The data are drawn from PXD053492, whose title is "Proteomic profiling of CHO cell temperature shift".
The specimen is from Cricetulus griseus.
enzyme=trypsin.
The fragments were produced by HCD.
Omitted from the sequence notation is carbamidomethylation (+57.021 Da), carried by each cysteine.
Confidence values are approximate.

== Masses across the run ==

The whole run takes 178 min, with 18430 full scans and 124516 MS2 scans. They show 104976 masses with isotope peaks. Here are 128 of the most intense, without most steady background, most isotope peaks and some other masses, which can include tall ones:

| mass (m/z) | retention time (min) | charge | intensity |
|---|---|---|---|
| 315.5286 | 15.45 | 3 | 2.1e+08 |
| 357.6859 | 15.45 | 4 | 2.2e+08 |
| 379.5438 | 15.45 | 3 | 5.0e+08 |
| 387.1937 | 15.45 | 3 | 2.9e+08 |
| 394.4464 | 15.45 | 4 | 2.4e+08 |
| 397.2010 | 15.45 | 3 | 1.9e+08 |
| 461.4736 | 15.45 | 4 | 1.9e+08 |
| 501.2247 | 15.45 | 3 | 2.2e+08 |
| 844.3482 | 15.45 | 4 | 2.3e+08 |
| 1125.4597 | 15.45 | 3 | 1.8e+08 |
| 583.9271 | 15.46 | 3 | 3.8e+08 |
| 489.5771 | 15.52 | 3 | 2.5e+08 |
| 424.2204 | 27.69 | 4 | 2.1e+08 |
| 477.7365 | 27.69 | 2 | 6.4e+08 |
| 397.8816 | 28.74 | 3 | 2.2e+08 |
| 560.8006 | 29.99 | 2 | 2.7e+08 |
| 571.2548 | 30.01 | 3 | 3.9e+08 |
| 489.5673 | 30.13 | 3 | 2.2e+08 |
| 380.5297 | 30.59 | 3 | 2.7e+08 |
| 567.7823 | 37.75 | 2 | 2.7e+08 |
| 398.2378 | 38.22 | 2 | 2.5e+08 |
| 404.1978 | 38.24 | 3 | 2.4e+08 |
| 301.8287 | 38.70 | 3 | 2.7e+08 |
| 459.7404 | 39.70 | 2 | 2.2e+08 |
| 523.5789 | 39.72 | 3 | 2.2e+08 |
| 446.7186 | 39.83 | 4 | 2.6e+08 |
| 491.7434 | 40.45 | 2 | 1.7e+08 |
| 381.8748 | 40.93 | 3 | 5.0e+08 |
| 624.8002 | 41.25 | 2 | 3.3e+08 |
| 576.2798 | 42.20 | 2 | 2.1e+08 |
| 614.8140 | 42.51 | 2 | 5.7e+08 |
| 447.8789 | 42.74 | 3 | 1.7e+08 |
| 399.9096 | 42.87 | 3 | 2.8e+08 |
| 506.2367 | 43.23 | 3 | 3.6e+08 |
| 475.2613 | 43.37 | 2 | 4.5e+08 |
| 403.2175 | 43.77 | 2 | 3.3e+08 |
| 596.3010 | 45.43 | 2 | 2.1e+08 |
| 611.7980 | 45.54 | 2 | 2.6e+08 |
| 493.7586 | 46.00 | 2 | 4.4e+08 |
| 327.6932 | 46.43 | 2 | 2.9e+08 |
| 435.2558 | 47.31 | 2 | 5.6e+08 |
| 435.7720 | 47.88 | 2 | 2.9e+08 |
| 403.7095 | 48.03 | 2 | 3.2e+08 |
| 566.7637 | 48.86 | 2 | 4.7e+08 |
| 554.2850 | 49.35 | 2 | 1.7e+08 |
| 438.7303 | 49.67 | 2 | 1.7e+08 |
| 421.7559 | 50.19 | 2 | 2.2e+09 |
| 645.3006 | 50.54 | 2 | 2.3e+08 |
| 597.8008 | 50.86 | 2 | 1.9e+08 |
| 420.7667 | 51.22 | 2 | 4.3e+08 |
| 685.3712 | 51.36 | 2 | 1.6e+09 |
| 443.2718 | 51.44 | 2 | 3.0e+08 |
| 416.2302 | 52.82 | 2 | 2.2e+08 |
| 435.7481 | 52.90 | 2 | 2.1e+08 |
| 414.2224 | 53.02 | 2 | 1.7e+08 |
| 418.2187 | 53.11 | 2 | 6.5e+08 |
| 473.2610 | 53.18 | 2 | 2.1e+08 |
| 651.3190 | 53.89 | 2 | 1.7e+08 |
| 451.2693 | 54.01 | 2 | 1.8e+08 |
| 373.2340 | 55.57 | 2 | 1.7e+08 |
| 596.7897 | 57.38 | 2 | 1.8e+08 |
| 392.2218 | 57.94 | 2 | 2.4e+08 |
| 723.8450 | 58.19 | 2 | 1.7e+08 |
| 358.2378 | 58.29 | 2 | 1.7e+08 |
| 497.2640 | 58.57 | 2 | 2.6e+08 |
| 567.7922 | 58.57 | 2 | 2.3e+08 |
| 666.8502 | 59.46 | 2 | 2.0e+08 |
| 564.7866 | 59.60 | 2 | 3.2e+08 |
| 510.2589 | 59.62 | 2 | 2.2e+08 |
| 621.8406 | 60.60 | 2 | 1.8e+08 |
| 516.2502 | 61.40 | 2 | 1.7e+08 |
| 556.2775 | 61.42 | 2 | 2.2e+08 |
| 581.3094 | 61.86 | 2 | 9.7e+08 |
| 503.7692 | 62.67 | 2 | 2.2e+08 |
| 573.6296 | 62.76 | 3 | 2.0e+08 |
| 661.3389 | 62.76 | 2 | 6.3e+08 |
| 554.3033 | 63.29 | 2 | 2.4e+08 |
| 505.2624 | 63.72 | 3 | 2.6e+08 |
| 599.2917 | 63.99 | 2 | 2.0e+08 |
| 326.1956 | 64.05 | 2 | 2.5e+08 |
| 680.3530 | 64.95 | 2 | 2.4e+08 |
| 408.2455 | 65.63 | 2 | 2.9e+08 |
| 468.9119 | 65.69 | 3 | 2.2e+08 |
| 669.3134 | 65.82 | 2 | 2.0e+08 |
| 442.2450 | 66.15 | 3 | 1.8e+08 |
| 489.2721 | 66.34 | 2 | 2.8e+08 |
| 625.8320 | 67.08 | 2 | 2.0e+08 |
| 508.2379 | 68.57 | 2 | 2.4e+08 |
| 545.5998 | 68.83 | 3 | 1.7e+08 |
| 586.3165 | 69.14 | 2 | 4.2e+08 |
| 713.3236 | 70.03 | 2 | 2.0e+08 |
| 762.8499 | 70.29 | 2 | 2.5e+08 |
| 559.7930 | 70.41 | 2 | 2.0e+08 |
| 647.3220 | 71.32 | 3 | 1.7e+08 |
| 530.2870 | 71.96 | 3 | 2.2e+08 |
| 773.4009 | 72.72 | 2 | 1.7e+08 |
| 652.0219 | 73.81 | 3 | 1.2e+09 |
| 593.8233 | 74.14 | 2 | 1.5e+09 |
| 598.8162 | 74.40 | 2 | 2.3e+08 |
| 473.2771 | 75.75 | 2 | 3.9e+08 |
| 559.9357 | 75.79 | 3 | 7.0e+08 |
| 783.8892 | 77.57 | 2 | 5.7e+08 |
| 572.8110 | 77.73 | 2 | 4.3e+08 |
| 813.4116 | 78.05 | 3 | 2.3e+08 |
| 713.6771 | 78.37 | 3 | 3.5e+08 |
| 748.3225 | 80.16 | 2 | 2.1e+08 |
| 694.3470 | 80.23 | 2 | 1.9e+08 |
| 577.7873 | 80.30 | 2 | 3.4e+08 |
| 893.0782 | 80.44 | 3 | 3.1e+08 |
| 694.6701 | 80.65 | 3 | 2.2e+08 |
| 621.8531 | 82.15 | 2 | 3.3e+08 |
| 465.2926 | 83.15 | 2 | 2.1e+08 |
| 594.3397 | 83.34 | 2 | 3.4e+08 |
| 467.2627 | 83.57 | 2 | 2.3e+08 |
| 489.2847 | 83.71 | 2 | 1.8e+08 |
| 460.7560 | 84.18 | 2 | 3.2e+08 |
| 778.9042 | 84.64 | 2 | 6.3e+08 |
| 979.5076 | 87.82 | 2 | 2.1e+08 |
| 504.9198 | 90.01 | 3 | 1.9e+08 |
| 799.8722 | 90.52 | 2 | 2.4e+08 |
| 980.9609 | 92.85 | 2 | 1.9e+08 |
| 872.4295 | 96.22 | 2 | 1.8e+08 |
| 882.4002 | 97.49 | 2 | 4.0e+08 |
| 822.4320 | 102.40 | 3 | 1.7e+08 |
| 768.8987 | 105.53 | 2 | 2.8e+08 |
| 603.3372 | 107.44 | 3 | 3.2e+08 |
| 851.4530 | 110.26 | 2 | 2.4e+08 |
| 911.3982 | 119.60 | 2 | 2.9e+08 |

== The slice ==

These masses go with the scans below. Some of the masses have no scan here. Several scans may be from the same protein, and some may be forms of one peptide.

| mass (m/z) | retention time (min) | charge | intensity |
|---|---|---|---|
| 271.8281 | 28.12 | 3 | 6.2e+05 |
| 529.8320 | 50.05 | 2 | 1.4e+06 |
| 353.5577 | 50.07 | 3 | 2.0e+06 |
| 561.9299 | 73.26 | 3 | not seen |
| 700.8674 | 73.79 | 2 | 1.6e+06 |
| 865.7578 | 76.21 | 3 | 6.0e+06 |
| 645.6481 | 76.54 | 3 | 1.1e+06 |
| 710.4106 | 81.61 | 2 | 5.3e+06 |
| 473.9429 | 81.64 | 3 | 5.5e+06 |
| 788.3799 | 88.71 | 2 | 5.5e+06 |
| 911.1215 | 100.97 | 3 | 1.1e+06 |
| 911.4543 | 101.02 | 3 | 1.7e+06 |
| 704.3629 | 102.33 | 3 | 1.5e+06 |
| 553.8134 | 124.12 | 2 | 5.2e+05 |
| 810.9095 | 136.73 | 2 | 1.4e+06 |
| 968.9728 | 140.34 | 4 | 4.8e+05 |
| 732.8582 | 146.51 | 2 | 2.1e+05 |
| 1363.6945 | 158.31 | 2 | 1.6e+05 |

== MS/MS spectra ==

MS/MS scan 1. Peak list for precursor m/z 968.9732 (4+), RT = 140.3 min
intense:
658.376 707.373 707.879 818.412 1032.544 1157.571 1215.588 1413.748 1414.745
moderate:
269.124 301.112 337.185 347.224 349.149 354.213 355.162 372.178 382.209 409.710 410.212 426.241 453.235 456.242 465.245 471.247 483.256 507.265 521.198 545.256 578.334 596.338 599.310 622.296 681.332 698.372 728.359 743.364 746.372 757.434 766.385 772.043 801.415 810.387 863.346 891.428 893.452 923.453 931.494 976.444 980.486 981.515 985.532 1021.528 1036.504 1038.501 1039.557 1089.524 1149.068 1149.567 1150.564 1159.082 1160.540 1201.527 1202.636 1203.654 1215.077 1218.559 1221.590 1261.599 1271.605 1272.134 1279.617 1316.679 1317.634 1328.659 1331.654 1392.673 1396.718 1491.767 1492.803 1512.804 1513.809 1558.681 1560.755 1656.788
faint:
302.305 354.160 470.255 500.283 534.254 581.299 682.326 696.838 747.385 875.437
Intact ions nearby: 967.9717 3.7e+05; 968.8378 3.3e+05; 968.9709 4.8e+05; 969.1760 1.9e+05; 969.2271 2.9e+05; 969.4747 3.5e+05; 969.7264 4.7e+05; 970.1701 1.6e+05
Proposed sequence: GYQGDPSSALLELLDPEQNANFLDHYLDVPVDLSK (90%)
Fragment assignments: {"y3": 347.224, "y6": 658.376, "y7": 757.434, "y9": 985.532, "y13": 1513.809, "y16²⁺": 923.453, "y17²⁺": 980.486, "y20²⁺": 1157.571, "y20³⁺": 772.043, "y21²⁺": 1215.077, "y21³⁺": 810.387, "y22²⁺": 1271.605, "y24²⁺": 1392.673, "b3": 349.149, "b5": 521.198, "b9": 863.346, "b10": 976.444, "b11": 1089.524, "b12": 1218.559, "b13": 1331.654, "b16": 1656.788, "y20-NH3²⁺": 1149.068, "b12-NH3": 1201.527, "QGD internal": 301.112, "PEQ internal": 355.162, "PSSAL internal": 456.242, "y20-NH3²⁺+i": 1149.567, "y21²⁺+i": 1215.588}

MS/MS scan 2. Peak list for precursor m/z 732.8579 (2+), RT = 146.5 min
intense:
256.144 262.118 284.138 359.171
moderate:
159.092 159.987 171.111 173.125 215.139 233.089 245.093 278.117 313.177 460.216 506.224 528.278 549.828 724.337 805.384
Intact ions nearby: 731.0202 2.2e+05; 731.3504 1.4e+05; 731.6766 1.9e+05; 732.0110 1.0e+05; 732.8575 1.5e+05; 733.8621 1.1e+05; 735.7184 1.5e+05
Proposed sequence: NYLDWLTSIPWG (90%)
Fragment assignments: {"y2": 262.118, "y3": 359.171, "b4": 506.224, "b6": 805.384, "LT internal": 215.139, "PW-CO internal": 256.144, "PW internal": 284.138, "LDWL internal": 528.278, "immonium W": 159.092}

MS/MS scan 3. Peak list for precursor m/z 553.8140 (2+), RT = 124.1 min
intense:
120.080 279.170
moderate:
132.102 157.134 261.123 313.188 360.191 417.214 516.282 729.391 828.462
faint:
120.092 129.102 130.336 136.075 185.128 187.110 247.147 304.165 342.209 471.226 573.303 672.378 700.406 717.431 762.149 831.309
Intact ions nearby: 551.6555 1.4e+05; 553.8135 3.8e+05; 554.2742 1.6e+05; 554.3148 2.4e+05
Proposed sequence: LAQPYVGVFL (99%)
Fragment assignments: {"y1": 132.102, "y2": 279.170, "b2": 185.128, "b3": 313.188, "b5": 573.303, "b6": 672.378, "b7": 729.391, "b8": 828.462, "a2": 157.134, "PY internal": 261.123, "GVF internal": 304.165, "PYV internal": 360.191, "PYVG internal": 417.214, "PYVGV internal": 516.282, "immonium F": 120.080, "immonium Y": 136.075}

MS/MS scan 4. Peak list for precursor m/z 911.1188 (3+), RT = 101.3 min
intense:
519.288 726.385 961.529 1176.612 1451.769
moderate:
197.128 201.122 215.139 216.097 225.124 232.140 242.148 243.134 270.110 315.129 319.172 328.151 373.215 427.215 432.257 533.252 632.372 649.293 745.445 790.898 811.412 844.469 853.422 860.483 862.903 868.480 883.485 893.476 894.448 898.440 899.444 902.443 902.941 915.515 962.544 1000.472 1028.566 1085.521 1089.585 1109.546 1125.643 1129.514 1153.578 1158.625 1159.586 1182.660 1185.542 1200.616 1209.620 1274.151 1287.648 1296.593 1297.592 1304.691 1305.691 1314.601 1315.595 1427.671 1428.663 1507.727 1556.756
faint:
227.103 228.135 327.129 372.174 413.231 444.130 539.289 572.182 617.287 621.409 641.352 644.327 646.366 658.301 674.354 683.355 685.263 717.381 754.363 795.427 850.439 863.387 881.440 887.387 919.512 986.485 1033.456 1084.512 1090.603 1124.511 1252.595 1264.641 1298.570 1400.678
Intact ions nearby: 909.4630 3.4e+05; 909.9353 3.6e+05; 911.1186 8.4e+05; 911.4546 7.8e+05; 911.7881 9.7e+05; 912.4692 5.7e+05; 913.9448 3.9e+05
Proposed sequence: NAELSVFHGETEIQSQTDLLSLSGR (99%)
Fragment assignments: {"y2": 232.140, "y3": 319.172, "y4": 432.257, "y5": 519.288, "y6": 632.372, "y7": 745.445, "y8": 860.483, "y9": 961.529, "y10": 1089.585, "y11": 1176.612, "y12": 1304.691, "b3": 315.129, "b8": 898.440, "b10": 1084.512, "b11": 1185.542, "b12": 1314.601, "b13": 1427.671, "y11-H2O": 1158.625, "y11-NH3": 1159.586, "y12-NH3": 1287.648, "y12-NH3²⁺": 644.327, "y22-NH3²⁺": 1200.616, "y23-H2O²⁺": 1264.641, "b12-H2O": 1296.593, "b12-NH3²⁺": 649.293, "b10+i": 1085.521, "b12-H2O+i": 1297.592, "y12+i": 1305.691, "b12+i": 1315.595, "b13+i": 1428.663}

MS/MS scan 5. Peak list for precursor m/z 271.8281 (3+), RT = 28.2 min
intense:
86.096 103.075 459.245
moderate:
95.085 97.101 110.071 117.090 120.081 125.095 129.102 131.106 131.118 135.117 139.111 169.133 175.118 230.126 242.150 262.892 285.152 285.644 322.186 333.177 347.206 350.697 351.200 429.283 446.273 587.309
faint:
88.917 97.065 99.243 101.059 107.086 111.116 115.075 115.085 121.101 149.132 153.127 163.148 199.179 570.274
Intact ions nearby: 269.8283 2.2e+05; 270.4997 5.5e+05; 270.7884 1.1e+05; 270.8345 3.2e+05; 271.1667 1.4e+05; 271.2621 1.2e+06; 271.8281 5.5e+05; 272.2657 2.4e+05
Proposed sequence: LAGLFHR (70%)
Fragment assignments: {"y1": 175.118, "y3": 459.245, "y3²⁺": 230.126, "y6²⁺": 350.697, "b3": 242.150, "immonium L/I": 86.096, "immonium H": 110.071, "immonium F": 120.081}

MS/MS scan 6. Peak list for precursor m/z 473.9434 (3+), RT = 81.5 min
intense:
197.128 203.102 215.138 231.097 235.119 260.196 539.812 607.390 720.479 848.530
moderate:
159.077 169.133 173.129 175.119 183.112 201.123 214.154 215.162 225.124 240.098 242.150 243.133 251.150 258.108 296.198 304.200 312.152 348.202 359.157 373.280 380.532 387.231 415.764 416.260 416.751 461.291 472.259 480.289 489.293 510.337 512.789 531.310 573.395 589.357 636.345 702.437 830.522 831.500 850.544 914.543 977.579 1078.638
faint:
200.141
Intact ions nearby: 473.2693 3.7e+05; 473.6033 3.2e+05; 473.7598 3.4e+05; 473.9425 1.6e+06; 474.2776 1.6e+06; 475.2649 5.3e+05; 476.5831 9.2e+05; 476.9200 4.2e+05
Proposed sequence: ELVTEQLPHLLK (99%)
Fragment assignments: {"y2": 260.196, "y3": 373.280, "y4": 510.337, "y5": 607.390, "y5²⁺": 304.200, "y6": 720.479, "y7": 848.530, "y8": 977.579, "y8²⁺": 489.293, "y9": 1078.638, "y9²⁺": 539.812, "y10²⁺": 589.357, "b2": 243.133, "y7-NH3": 831.500, "y7-NH3²⁺": 416.260, "y8-H2O²⁺": 480.289, "y9-NH3²⁺": 531.310, "b2-H2O": 225.124, "a2": 215.138, "VT-CO internal": 173.129, "VT-H2O internal": 183.112, "VT internal": 201.123, "TE-CO internal": 203.102, "QL-CO internal": 214.154, "TE internal": 231.097, "PH internal": 235.119, "EQ-H2O internal": 240.098, "QL internal": 242.150, "HL internal": 251.150, "EQ internal": 258.108, "LPH internal": 348.202, "TEQ internal": 359.157}

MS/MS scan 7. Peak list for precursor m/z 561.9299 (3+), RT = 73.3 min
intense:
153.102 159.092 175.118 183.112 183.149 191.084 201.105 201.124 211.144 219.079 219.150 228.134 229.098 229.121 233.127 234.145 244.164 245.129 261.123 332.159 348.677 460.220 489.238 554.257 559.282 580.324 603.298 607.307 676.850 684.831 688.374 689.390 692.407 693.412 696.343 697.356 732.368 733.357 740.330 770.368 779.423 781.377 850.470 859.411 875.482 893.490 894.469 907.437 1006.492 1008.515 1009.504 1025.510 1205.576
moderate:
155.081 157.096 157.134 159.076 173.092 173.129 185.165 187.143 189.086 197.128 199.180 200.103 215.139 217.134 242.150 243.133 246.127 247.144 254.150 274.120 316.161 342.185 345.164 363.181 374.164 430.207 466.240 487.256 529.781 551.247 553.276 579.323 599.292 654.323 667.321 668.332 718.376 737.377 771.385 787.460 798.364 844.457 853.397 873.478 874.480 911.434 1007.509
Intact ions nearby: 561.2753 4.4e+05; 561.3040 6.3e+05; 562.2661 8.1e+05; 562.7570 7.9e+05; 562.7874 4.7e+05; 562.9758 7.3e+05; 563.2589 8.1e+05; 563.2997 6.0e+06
Proposed sequence: SMPYAQVHYPFESK (99%)
Fragment assignments: {"y2": 234.145, "y3": 363.181, "y5": 607.307, "y6": 770.368, "y7": 907.437, "y8": 1006.492, "y10": 1205.576, "y10²⁺": 603.298, "y11²⁺": 684.831, "y12²⁺": 733.357, "y12³⁺": 489.238, "b2": 219.079, "y3-H2O²⁺": 173.092, "a2": 191.084, "PYA internal": 332.159, "PYAQ internal": 460.220, "PYAQV internal": 559.282, "PYAQVH internal": 696.343}

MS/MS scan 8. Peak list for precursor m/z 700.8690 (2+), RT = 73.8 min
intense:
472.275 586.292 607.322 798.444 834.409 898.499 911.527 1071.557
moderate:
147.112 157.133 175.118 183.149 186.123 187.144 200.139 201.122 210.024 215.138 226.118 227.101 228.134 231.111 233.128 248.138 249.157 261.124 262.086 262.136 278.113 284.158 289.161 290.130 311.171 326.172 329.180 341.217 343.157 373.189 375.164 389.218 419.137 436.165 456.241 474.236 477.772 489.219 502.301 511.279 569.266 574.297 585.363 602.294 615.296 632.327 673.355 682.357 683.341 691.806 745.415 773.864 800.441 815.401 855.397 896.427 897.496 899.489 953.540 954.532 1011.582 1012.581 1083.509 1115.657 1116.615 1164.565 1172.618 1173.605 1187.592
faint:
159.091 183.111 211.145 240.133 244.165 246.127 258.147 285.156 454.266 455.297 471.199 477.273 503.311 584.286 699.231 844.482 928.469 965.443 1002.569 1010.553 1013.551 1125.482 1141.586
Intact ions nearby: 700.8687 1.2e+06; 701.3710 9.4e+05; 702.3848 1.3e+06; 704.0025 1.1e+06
Proposed sequence: AGVTCIVLPAENR with an M+1 precursor (99%)
Fragment assignments: {"y1": 175.118, "y2": 289.161, "y5": 586.292, "y7": 798.444, "y8": 911.527, "y9": 1071.557, "b3": 228.134, "b4": 329.180, "b6": 602.294, "y5-NH3": 569.266, "b4-H2O": 311.171, "b5-H2O": 471.199, "b6-H2O": 584.286, "a3": 200.139, "a6": 574.297, "CIV internal": 373.189, "VTCI internal": 474.236}

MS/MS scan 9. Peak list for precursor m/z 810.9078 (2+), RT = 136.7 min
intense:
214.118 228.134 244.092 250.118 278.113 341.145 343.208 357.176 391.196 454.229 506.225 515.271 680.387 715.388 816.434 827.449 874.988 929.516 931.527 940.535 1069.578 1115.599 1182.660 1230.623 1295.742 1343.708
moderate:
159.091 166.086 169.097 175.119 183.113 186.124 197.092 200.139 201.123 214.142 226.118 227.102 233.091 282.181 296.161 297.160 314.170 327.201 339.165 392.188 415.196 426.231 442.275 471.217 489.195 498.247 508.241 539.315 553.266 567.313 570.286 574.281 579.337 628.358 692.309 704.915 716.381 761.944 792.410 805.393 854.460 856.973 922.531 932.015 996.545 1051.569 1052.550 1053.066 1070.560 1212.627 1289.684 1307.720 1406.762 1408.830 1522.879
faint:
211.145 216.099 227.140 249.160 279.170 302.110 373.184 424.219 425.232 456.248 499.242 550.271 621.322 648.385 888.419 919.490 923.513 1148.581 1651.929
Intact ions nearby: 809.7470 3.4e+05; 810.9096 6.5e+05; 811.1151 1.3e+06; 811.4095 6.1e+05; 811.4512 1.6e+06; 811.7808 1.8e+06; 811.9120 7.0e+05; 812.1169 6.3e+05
Compared with scan 2, this peptide measures about 156.10 Da heavier. The peaks in common include scan 2's b4 and b6. Moved by the same mass: that scan's y3 to 515.271 (y4 here).
Proposed sequence: NYLDWLTSIPWGR (99%)
Fragment assignments: {"y1": 175.119, "y4": 515.271, "y5": 628.358, "y6": 715.388, "y7": 816.434, "y8": 929.516, "y9": 1115.599, "y10": 1230.623, "y11": 1343.708, "b2": 278.113, "b3": 391.196, "b4": 506.225, "b5": 692.309, "b6": 805.393, "y4-NH3": 498.247, "b3-H2O": 373.184, "b4-NH3": 489.195, "b7-H2O": 888.419, "a2": 250.118, "LDW internal": 415.196, "immonium W": 159.091}
Likely interfering peptide: VNINELPENILLELFTHVPAR [z=3] - b2 214.118, b3 327.201, y3 343.208, y4 442.275, b5 570.286, y5 579.337, y6 680.387, y7 827.449, y8 940.535, y9 1069.578, y10 1182.660, y11 1295.742, y12 1408.830, y13 1522.879

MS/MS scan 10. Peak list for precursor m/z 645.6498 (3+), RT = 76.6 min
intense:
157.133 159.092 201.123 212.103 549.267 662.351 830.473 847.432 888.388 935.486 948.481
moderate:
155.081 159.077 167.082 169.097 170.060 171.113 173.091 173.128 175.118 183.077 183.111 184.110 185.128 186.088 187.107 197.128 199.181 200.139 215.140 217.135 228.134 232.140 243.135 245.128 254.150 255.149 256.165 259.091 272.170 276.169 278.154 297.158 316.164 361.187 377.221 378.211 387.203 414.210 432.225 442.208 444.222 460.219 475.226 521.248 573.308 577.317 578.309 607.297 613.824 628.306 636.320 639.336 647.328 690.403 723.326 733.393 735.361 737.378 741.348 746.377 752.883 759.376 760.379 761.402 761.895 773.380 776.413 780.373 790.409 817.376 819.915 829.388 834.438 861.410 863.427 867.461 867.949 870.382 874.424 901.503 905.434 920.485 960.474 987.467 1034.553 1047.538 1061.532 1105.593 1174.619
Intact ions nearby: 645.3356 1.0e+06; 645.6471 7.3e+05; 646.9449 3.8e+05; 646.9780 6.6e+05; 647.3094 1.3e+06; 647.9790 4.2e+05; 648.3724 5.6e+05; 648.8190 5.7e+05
Proposed sequence: EDKEGSLEVTGQLGDVMK (90%)
Fragment assignments: {"y2": 278.154, "y3": 377.221, "y5": 549.267, "y6": 662.351, "y7": 790.409, "y8": 847.432, "y9": 948.481, "y10": 1047.538, "b8": 888.388, "b9": 987.467, "b16²⁺": 829.388, "y4-NH3": 475.226, "y7-NH3": 773.380, "y7-NH3²⁺": 387.203, "b7-H2O": 741.348, "b8-H2O": 870.382}

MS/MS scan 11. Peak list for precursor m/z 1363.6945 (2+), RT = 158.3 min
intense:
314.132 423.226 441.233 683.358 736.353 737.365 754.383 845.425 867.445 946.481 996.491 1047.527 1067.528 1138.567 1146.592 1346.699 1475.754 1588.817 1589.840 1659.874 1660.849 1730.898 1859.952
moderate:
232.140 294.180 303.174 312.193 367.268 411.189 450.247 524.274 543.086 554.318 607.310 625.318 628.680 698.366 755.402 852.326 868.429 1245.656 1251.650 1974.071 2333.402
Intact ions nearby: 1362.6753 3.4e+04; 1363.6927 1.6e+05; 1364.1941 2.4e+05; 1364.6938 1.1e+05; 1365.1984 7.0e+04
Proposed sequence: [+42.0106]-AAEPLTELEAAIETVVTTFFTFAGR (99%)
Fragment assignments: {"y2": 232.140, "y3": 303.174, "y4": 450.247, "y6": 698.366, "y7": 845.425, "y8": 946.481, "y9": 1047.527, "y10": 1146.592, "y11": 1245.656, "y12": 1346.699, "y13": 1475.754, "y14": 1588.817, "y15": 1659.874, "y16": 1730.898, "y17": 1859.952, "b3": 314.132, "b4": 411.189, "b5": 524.274, "b6": 625.318, "b8": 867.445, "b9": 996.491, "b10": 1067.528, "b11": 1138.567, "b12": 1251.650, "b6-H2O": 607.310, "b7-H2O": 736.353, "PLT-H2O internal": 294.180, "PLT internal": 312.193, "EPLT internal": 441.233, "PLTEL internal": 554.318, "PLTELE internal": 683.358}

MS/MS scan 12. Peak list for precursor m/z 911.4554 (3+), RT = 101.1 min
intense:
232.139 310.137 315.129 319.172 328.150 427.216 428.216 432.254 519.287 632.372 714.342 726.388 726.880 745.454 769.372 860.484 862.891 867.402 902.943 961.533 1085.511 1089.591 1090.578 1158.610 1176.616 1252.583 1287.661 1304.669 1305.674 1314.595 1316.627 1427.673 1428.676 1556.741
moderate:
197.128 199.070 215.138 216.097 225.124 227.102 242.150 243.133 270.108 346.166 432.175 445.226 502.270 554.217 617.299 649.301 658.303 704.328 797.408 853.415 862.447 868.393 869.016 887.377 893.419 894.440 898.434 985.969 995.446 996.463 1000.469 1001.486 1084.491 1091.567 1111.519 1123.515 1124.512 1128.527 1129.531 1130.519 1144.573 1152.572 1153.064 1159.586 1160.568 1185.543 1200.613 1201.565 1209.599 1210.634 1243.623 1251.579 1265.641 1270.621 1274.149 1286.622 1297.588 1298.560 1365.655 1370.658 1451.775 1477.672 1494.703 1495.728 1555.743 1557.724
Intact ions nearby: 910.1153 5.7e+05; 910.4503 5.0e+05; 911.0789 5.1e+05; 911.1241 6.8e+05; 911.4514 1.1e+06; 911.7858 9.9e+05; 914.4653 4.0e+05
Proposed sequence: NAELSVFHGETEIQSQTDLLSLSGR with an M+1 precursor (90%)
Fragment assignments: {"y2": 232.139, "y3": 319.172, "y4": 432.254, "y5": 519.287, "y6": 632.372, "y7": 745.454, "y8": 860.484, "y9": 961.533, "y10": 1089.591, "y11": 1176.616, "y12": 1304.669, "y21²⁺": 1152.572, "b3": 315.129, "b4": 428.216, "b8": 898.434, "b10": 1084.491, "b11": 1185.543, "b12": 1314.595, "b13": 1427.673, "b13²⁺": 714.342, "b14": 1555.743, "y5-NH3": 502.270, "y11-H2O": 1158.610, "y11-NH3": 1159.586, "y12-NH3": 1287.661, "y22-NH3²⁺": 1200.613, "b12-NH3": 1297.588, "b14-H2O²⁺": 769.372, "b24-NH3²⁺": 1270.621, "EL-CO internal": 215.138, "QS internal": 216.097, "EL-H2O internal": 225.124, "IQ internal": 242.150, "EL internal": 243.133, "y21²⁺+i": 1153.064, "y12+i": 1305.674, "b13+i": 1428.676, "b14+i": 1556.741}

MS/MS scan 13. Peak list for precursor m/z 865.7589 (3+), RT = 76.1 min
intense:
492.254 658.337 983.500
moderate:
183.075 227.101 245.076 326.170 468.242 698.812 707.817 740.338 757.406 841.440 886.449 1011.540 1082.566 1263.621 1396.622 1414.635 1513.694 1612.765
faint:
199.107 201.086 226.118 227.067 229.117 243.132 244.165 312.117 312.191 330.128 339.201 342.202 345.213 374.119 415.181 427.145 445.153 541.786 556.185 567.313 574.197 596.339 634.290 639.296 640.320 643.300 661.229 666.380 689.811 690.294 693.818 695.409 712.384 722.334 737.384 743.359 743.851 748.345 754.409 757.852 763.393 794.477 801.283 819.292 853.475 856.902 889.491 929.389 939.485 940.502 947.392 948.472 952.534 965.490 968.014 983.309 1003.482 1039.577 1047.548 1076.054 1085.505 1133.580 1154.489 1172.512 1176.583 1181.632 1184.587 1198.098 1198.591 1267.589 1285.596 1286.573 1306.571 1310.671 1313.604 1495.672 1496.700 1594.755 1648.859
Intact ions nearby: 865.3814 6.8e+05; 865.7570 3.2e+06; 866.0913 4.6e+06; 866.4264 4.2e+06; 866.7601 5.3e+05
Proposed sequence: EAEDESGTKPQLEVVPEVPTDTPK (99%)
Fragment assignments: {"y2": 244.165, "y3": 345.213, "y6": 658.337, "y7": 757.406, "y8": 886.449, "y9": 983.500, "y9²⁺": 492.254, "y10": 1082.566, "y10²⁺": 541.786, "y11": 1181.632, "y12": 1310.671, "y13²⁺": 712.384, "y15": 1648.859, "y18²⁺": 968.014, "y19²⁺": 1011.540, "y20²⁺": 1076.054, "y21²⁺": 1133.580, "y22²⁺": 1198.098, "b2": 201.086, "b3": 330.128, "b4": 445.153, "b5": 574.197, "b6": 661.229, "b8": 819.292, "b9": 947.392, "b11": 1172.512, "b12": 1285.596, "b12²⁺": 643.300, "b13": 1414.635, "b13²⁺": 707.817, "b14": 1513.694, "b15": 1612.765, "y6-H2O": 640.320, "y9-H2O": 965.490, "b2-H2O": 183.075, "b3-H2O": 312.117, "b4-H2O": 427.145, "b5-H2O": 556.185, "b8-H2O": 801.283, "b9-H2O": 929.389, "b11-H2O": 1154.489, "b12-H2O": 1267.589, "b12-H2O²⁺": 634.290, "b13-H2O": 1396.622, "b13-H2O²⁺": 698.812, "b14-H2O": 1495.672, "b14-H2O²⁺": 748.345, "b15-H2O": 1594.755, "PT internal": 199.107, "PQ internal": 226.118, "ED-H2O internal": 227.067, "PE internal": 227.101, "EV internal": 229.117, "LE internal": 243.132, "ED internal": 245.076, "VPE internal": 326.170, "PQL internal": 339.201, "LEV internal": 342.202, "EDE internal": 374.119, "PTDT internal": 415.181, "PQLE internal": 468.242, "PQLEV internal": 567.313, "PEVPTD internal": 639.296, "PQLEVV internal": 666.380, "y22²⁺+i": 1198.591}

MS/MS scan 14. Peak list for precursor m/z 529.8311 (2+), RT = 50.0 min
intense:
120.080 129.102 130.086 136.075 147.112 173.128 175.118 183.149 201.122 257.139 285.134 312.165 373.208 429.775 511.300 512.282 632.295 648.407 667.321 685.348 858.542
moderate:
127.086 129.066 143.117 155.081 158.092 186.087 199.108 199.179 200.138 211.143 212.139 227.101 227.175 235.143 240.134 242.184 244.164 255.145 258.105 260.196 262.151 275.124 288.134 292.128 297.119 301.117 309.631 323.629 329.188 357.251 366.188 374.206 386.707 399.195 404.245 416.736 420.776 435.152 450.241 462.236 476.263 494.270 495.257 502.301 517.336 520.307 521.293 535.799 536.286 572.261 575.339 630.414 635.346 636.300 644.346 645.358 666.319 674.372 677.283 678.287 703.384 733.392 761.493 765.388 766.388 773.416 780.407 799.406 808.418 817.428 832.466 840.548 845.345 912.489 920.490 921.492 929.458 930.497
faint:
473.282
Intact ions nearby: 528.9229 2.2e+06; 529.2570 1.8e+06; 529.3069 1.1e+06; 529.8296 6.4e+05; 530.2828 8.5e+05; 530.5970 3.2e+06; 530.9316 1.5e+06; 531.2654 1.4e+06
Proposed sequence: TVPIKYPLK (99%)
Fragment assignments: {"y1": 147.112, "y2": 260.196, "y3": 357.251, "y4": 520.307, "y5": 648.407, "y6": 761.493, "y7": 858.542, "y7²⁺": 429.775, "b2": 201.122, "y1-H2O": 129.102, "y1-NH3": 130.086, "y2-H2O": 242.184, "y4-H2O": 502.301, "a2": 173.128, "YPL internal": 374.206, "immonium Y": 136.075}
Likely interfering peptide: HFVGMLPEK [z=2] - b2 285.134, y3 373.208, b5 572.261, b6 685.348, y7 773.416, y8 920.490

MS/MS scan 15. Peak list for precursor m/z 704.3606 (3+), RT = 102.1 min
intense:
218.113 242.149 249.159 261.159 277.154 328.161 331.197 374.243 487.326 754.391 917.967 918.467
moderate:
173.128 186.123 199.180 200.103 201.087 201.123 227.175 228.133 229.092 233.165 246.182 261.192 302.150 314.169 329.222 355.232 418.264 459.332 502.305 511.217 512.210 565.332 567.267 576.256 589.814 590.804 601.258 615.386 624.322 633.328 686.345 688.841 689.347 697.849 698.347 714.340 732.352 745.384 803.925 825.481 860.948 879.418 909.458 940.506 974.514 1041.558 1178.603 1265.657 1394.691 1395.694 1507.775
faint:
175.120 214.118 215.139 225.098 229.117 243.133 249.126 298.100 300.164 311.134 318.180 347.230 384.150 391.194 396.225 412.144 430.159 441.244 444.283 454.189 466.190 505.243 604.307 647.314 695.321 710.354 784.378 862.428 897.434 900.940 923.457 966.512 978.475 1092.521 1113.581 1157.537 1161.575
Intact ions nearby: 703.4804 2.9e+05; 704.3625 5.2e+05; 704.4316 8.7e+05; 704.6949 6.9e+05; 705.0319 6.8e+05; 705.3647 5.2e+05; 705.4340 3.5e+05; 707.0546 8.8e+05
Proposed sequence: YLNNVIESHTDFIFATVK (99%)
Fragment assignments: {"y2": 246.182, "y3": 347.230, "y4": 418.264, "y5": 565.332, "y7": 825.481, "y8": 940.506, "y9": 1041.558, "y10²⁺": 589.814, "y11": 1265.657, "y11²⁺": 633.328, "y12": 1394.691, "y12²⁺": 697.849, "y13": 1507.775, "y13²⁺": 754.391, "y14²⁺": 803.925, "y15²⁺": 860.948, "y16²⁺": 917.967, "y17²⁺": 974.514, "b2": 277.154, "b3": 391.194, "b4": 505.243, "b5": 604.307, "y3-H2O": 329.222, "y4-NH3²⁺": 201.123, "y6-NH3²⁺": 331.197, "y11-H2O²⁺": 624.322, "y12-H2O²⁺": 688.841, "y13-H2O²⁺": 745.384, "y16-NH3²⁺": 909.458, "a2": 249.159, "NNV internal": 328.161, "LNNV internal": 441.244, "y12-H2O²⁺+i": 689.347, "y12²⁺+i": 698.347, "y16²⁺+i": 918.467, "y12+i": 1395.694}

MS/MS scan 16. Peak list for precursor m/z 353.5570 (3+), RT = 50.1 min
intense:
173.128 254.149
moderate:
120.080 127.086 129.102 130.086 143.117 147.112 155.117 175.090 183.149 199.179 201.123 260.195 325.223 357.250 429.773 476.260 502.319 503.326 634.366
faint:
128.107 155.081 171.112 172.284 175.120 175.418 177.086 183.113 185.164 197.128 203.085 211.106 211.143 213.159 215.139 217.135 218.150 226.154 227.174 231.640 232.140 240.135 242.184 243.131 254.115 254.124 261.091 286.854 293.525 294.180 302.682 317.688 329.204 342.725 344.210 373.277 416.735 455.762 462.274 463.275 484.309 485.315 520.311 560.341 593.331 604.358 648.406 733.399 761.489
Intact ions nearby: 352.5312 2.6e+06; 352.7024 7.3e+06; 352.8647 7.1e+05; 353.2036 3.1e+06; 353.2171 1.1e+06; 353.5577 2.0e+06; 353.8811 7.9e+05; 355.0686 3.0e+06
Same neutral mass as scan 14, in a different charge state and at about the same time. Shared peaks include that scan's b2, y1, y2, y3, y4, y5, y6 and y7²⁺.
Proposed sequence: TVPIKYPLK (99%)
Fragment assignments: {"y1": 147.112, "y2": 260.195, "y3": 357.250, "y4": 520.311, "y5": 648.406, "y6": 761.489, "y7²⁺": 429.773, "y7³⁺": 286.854, "b2": 201.123, "y1-H2O": 129.102, "y1-NH3": 130.086, "y2-H2O": 242.184, "b2-H2O": 183.113, "a2": 173.128}

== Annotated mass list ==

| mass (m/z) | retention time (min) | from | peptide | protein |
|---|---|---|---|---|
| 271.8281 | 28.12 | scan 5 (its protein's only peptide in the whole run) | LAGLFHR (uncertain) | Pigo, if the peptide is right (rests on one peptide) |
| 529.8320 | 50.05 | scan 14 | TVPIKYPLK | Iars1 |
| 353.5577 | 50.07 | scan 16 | TVPIKYPLK | Iars1 |
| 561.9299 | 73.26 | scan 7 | SMPYAQVHYPFESK | Iars1 |
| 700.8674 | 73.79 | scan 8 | AGVTCIVLPAENR with an M+1 precursor | Lonp1 |
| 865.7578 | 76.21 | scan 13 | EAEDESGTKPQLEVVPEVPTDTPK | Lonp1 |
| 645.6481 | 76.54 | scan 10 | EDKEGSLEVTGQLGDVMK | Lonp1 |
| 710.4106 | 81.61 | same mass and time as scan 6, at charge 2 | ELVTEQLPHLLK | Protein S100-A13 (A0A061IR84) |
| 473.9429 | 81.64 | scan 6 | ELVTEQLPHLLK | Protein S100-A13 (A0A061IR84) |
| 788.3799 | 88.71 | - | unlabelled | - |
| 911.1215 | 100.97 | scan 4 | NAELSVFHGETEIQSQTDLLSLSGR | Iars1 |
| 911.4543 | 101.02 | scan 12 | NAELSVFHGETEIQSQTDLLSLSGR with an M+1 precursor | Iars1 |
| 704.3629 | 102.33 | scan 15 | YLNNVIESHTDFIFATVK | Iars1 |
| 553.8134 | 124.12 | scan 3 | LAQPYVGVFL | Lonp1 |
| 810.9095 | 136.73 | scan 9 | NYLDWLTSIPWGR | Lonp1 |
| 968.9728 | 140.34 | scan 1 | GYQGDPSSALLELLDPEQNANFLDHYLDVPVDLSK | Lonp1 |
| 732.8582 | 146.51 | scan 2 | NYLDWLTSIPWG | Lonp1 |
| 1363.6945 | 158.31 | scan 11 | [+42.0106]-AAEPLTELEAAIETVVTTFFTFAGR | Protein S100-A13 (A0A061IR84) |

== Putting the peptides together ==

- Scans 1, 2, 3, 8, 9, 10 and 13: 7 peptides of Lon protease homolog, mitochondrial (Lonp1, A0A9J7G0I4). These scans cover residues 157-166, 245-268, 460-472, 598-632, 794-811 and 905-917 of its 960 residues.
- Scans 4, 7, 12, 14, 15 and 16: 4 peptides of Isoleucine--tRNA ligase, cytoplasmic (Iars1, G3HP24). These scans cover residues 532-545, 840-848, 1021-1038 and 1126-1150 of its 1262 residues.
- Scans 6 and 11: 2 peptides of Protein S100-A13 (H671_1g1490, A0A061IR84). These scans cover residues 2-26 and 40-51 of its 234 residues.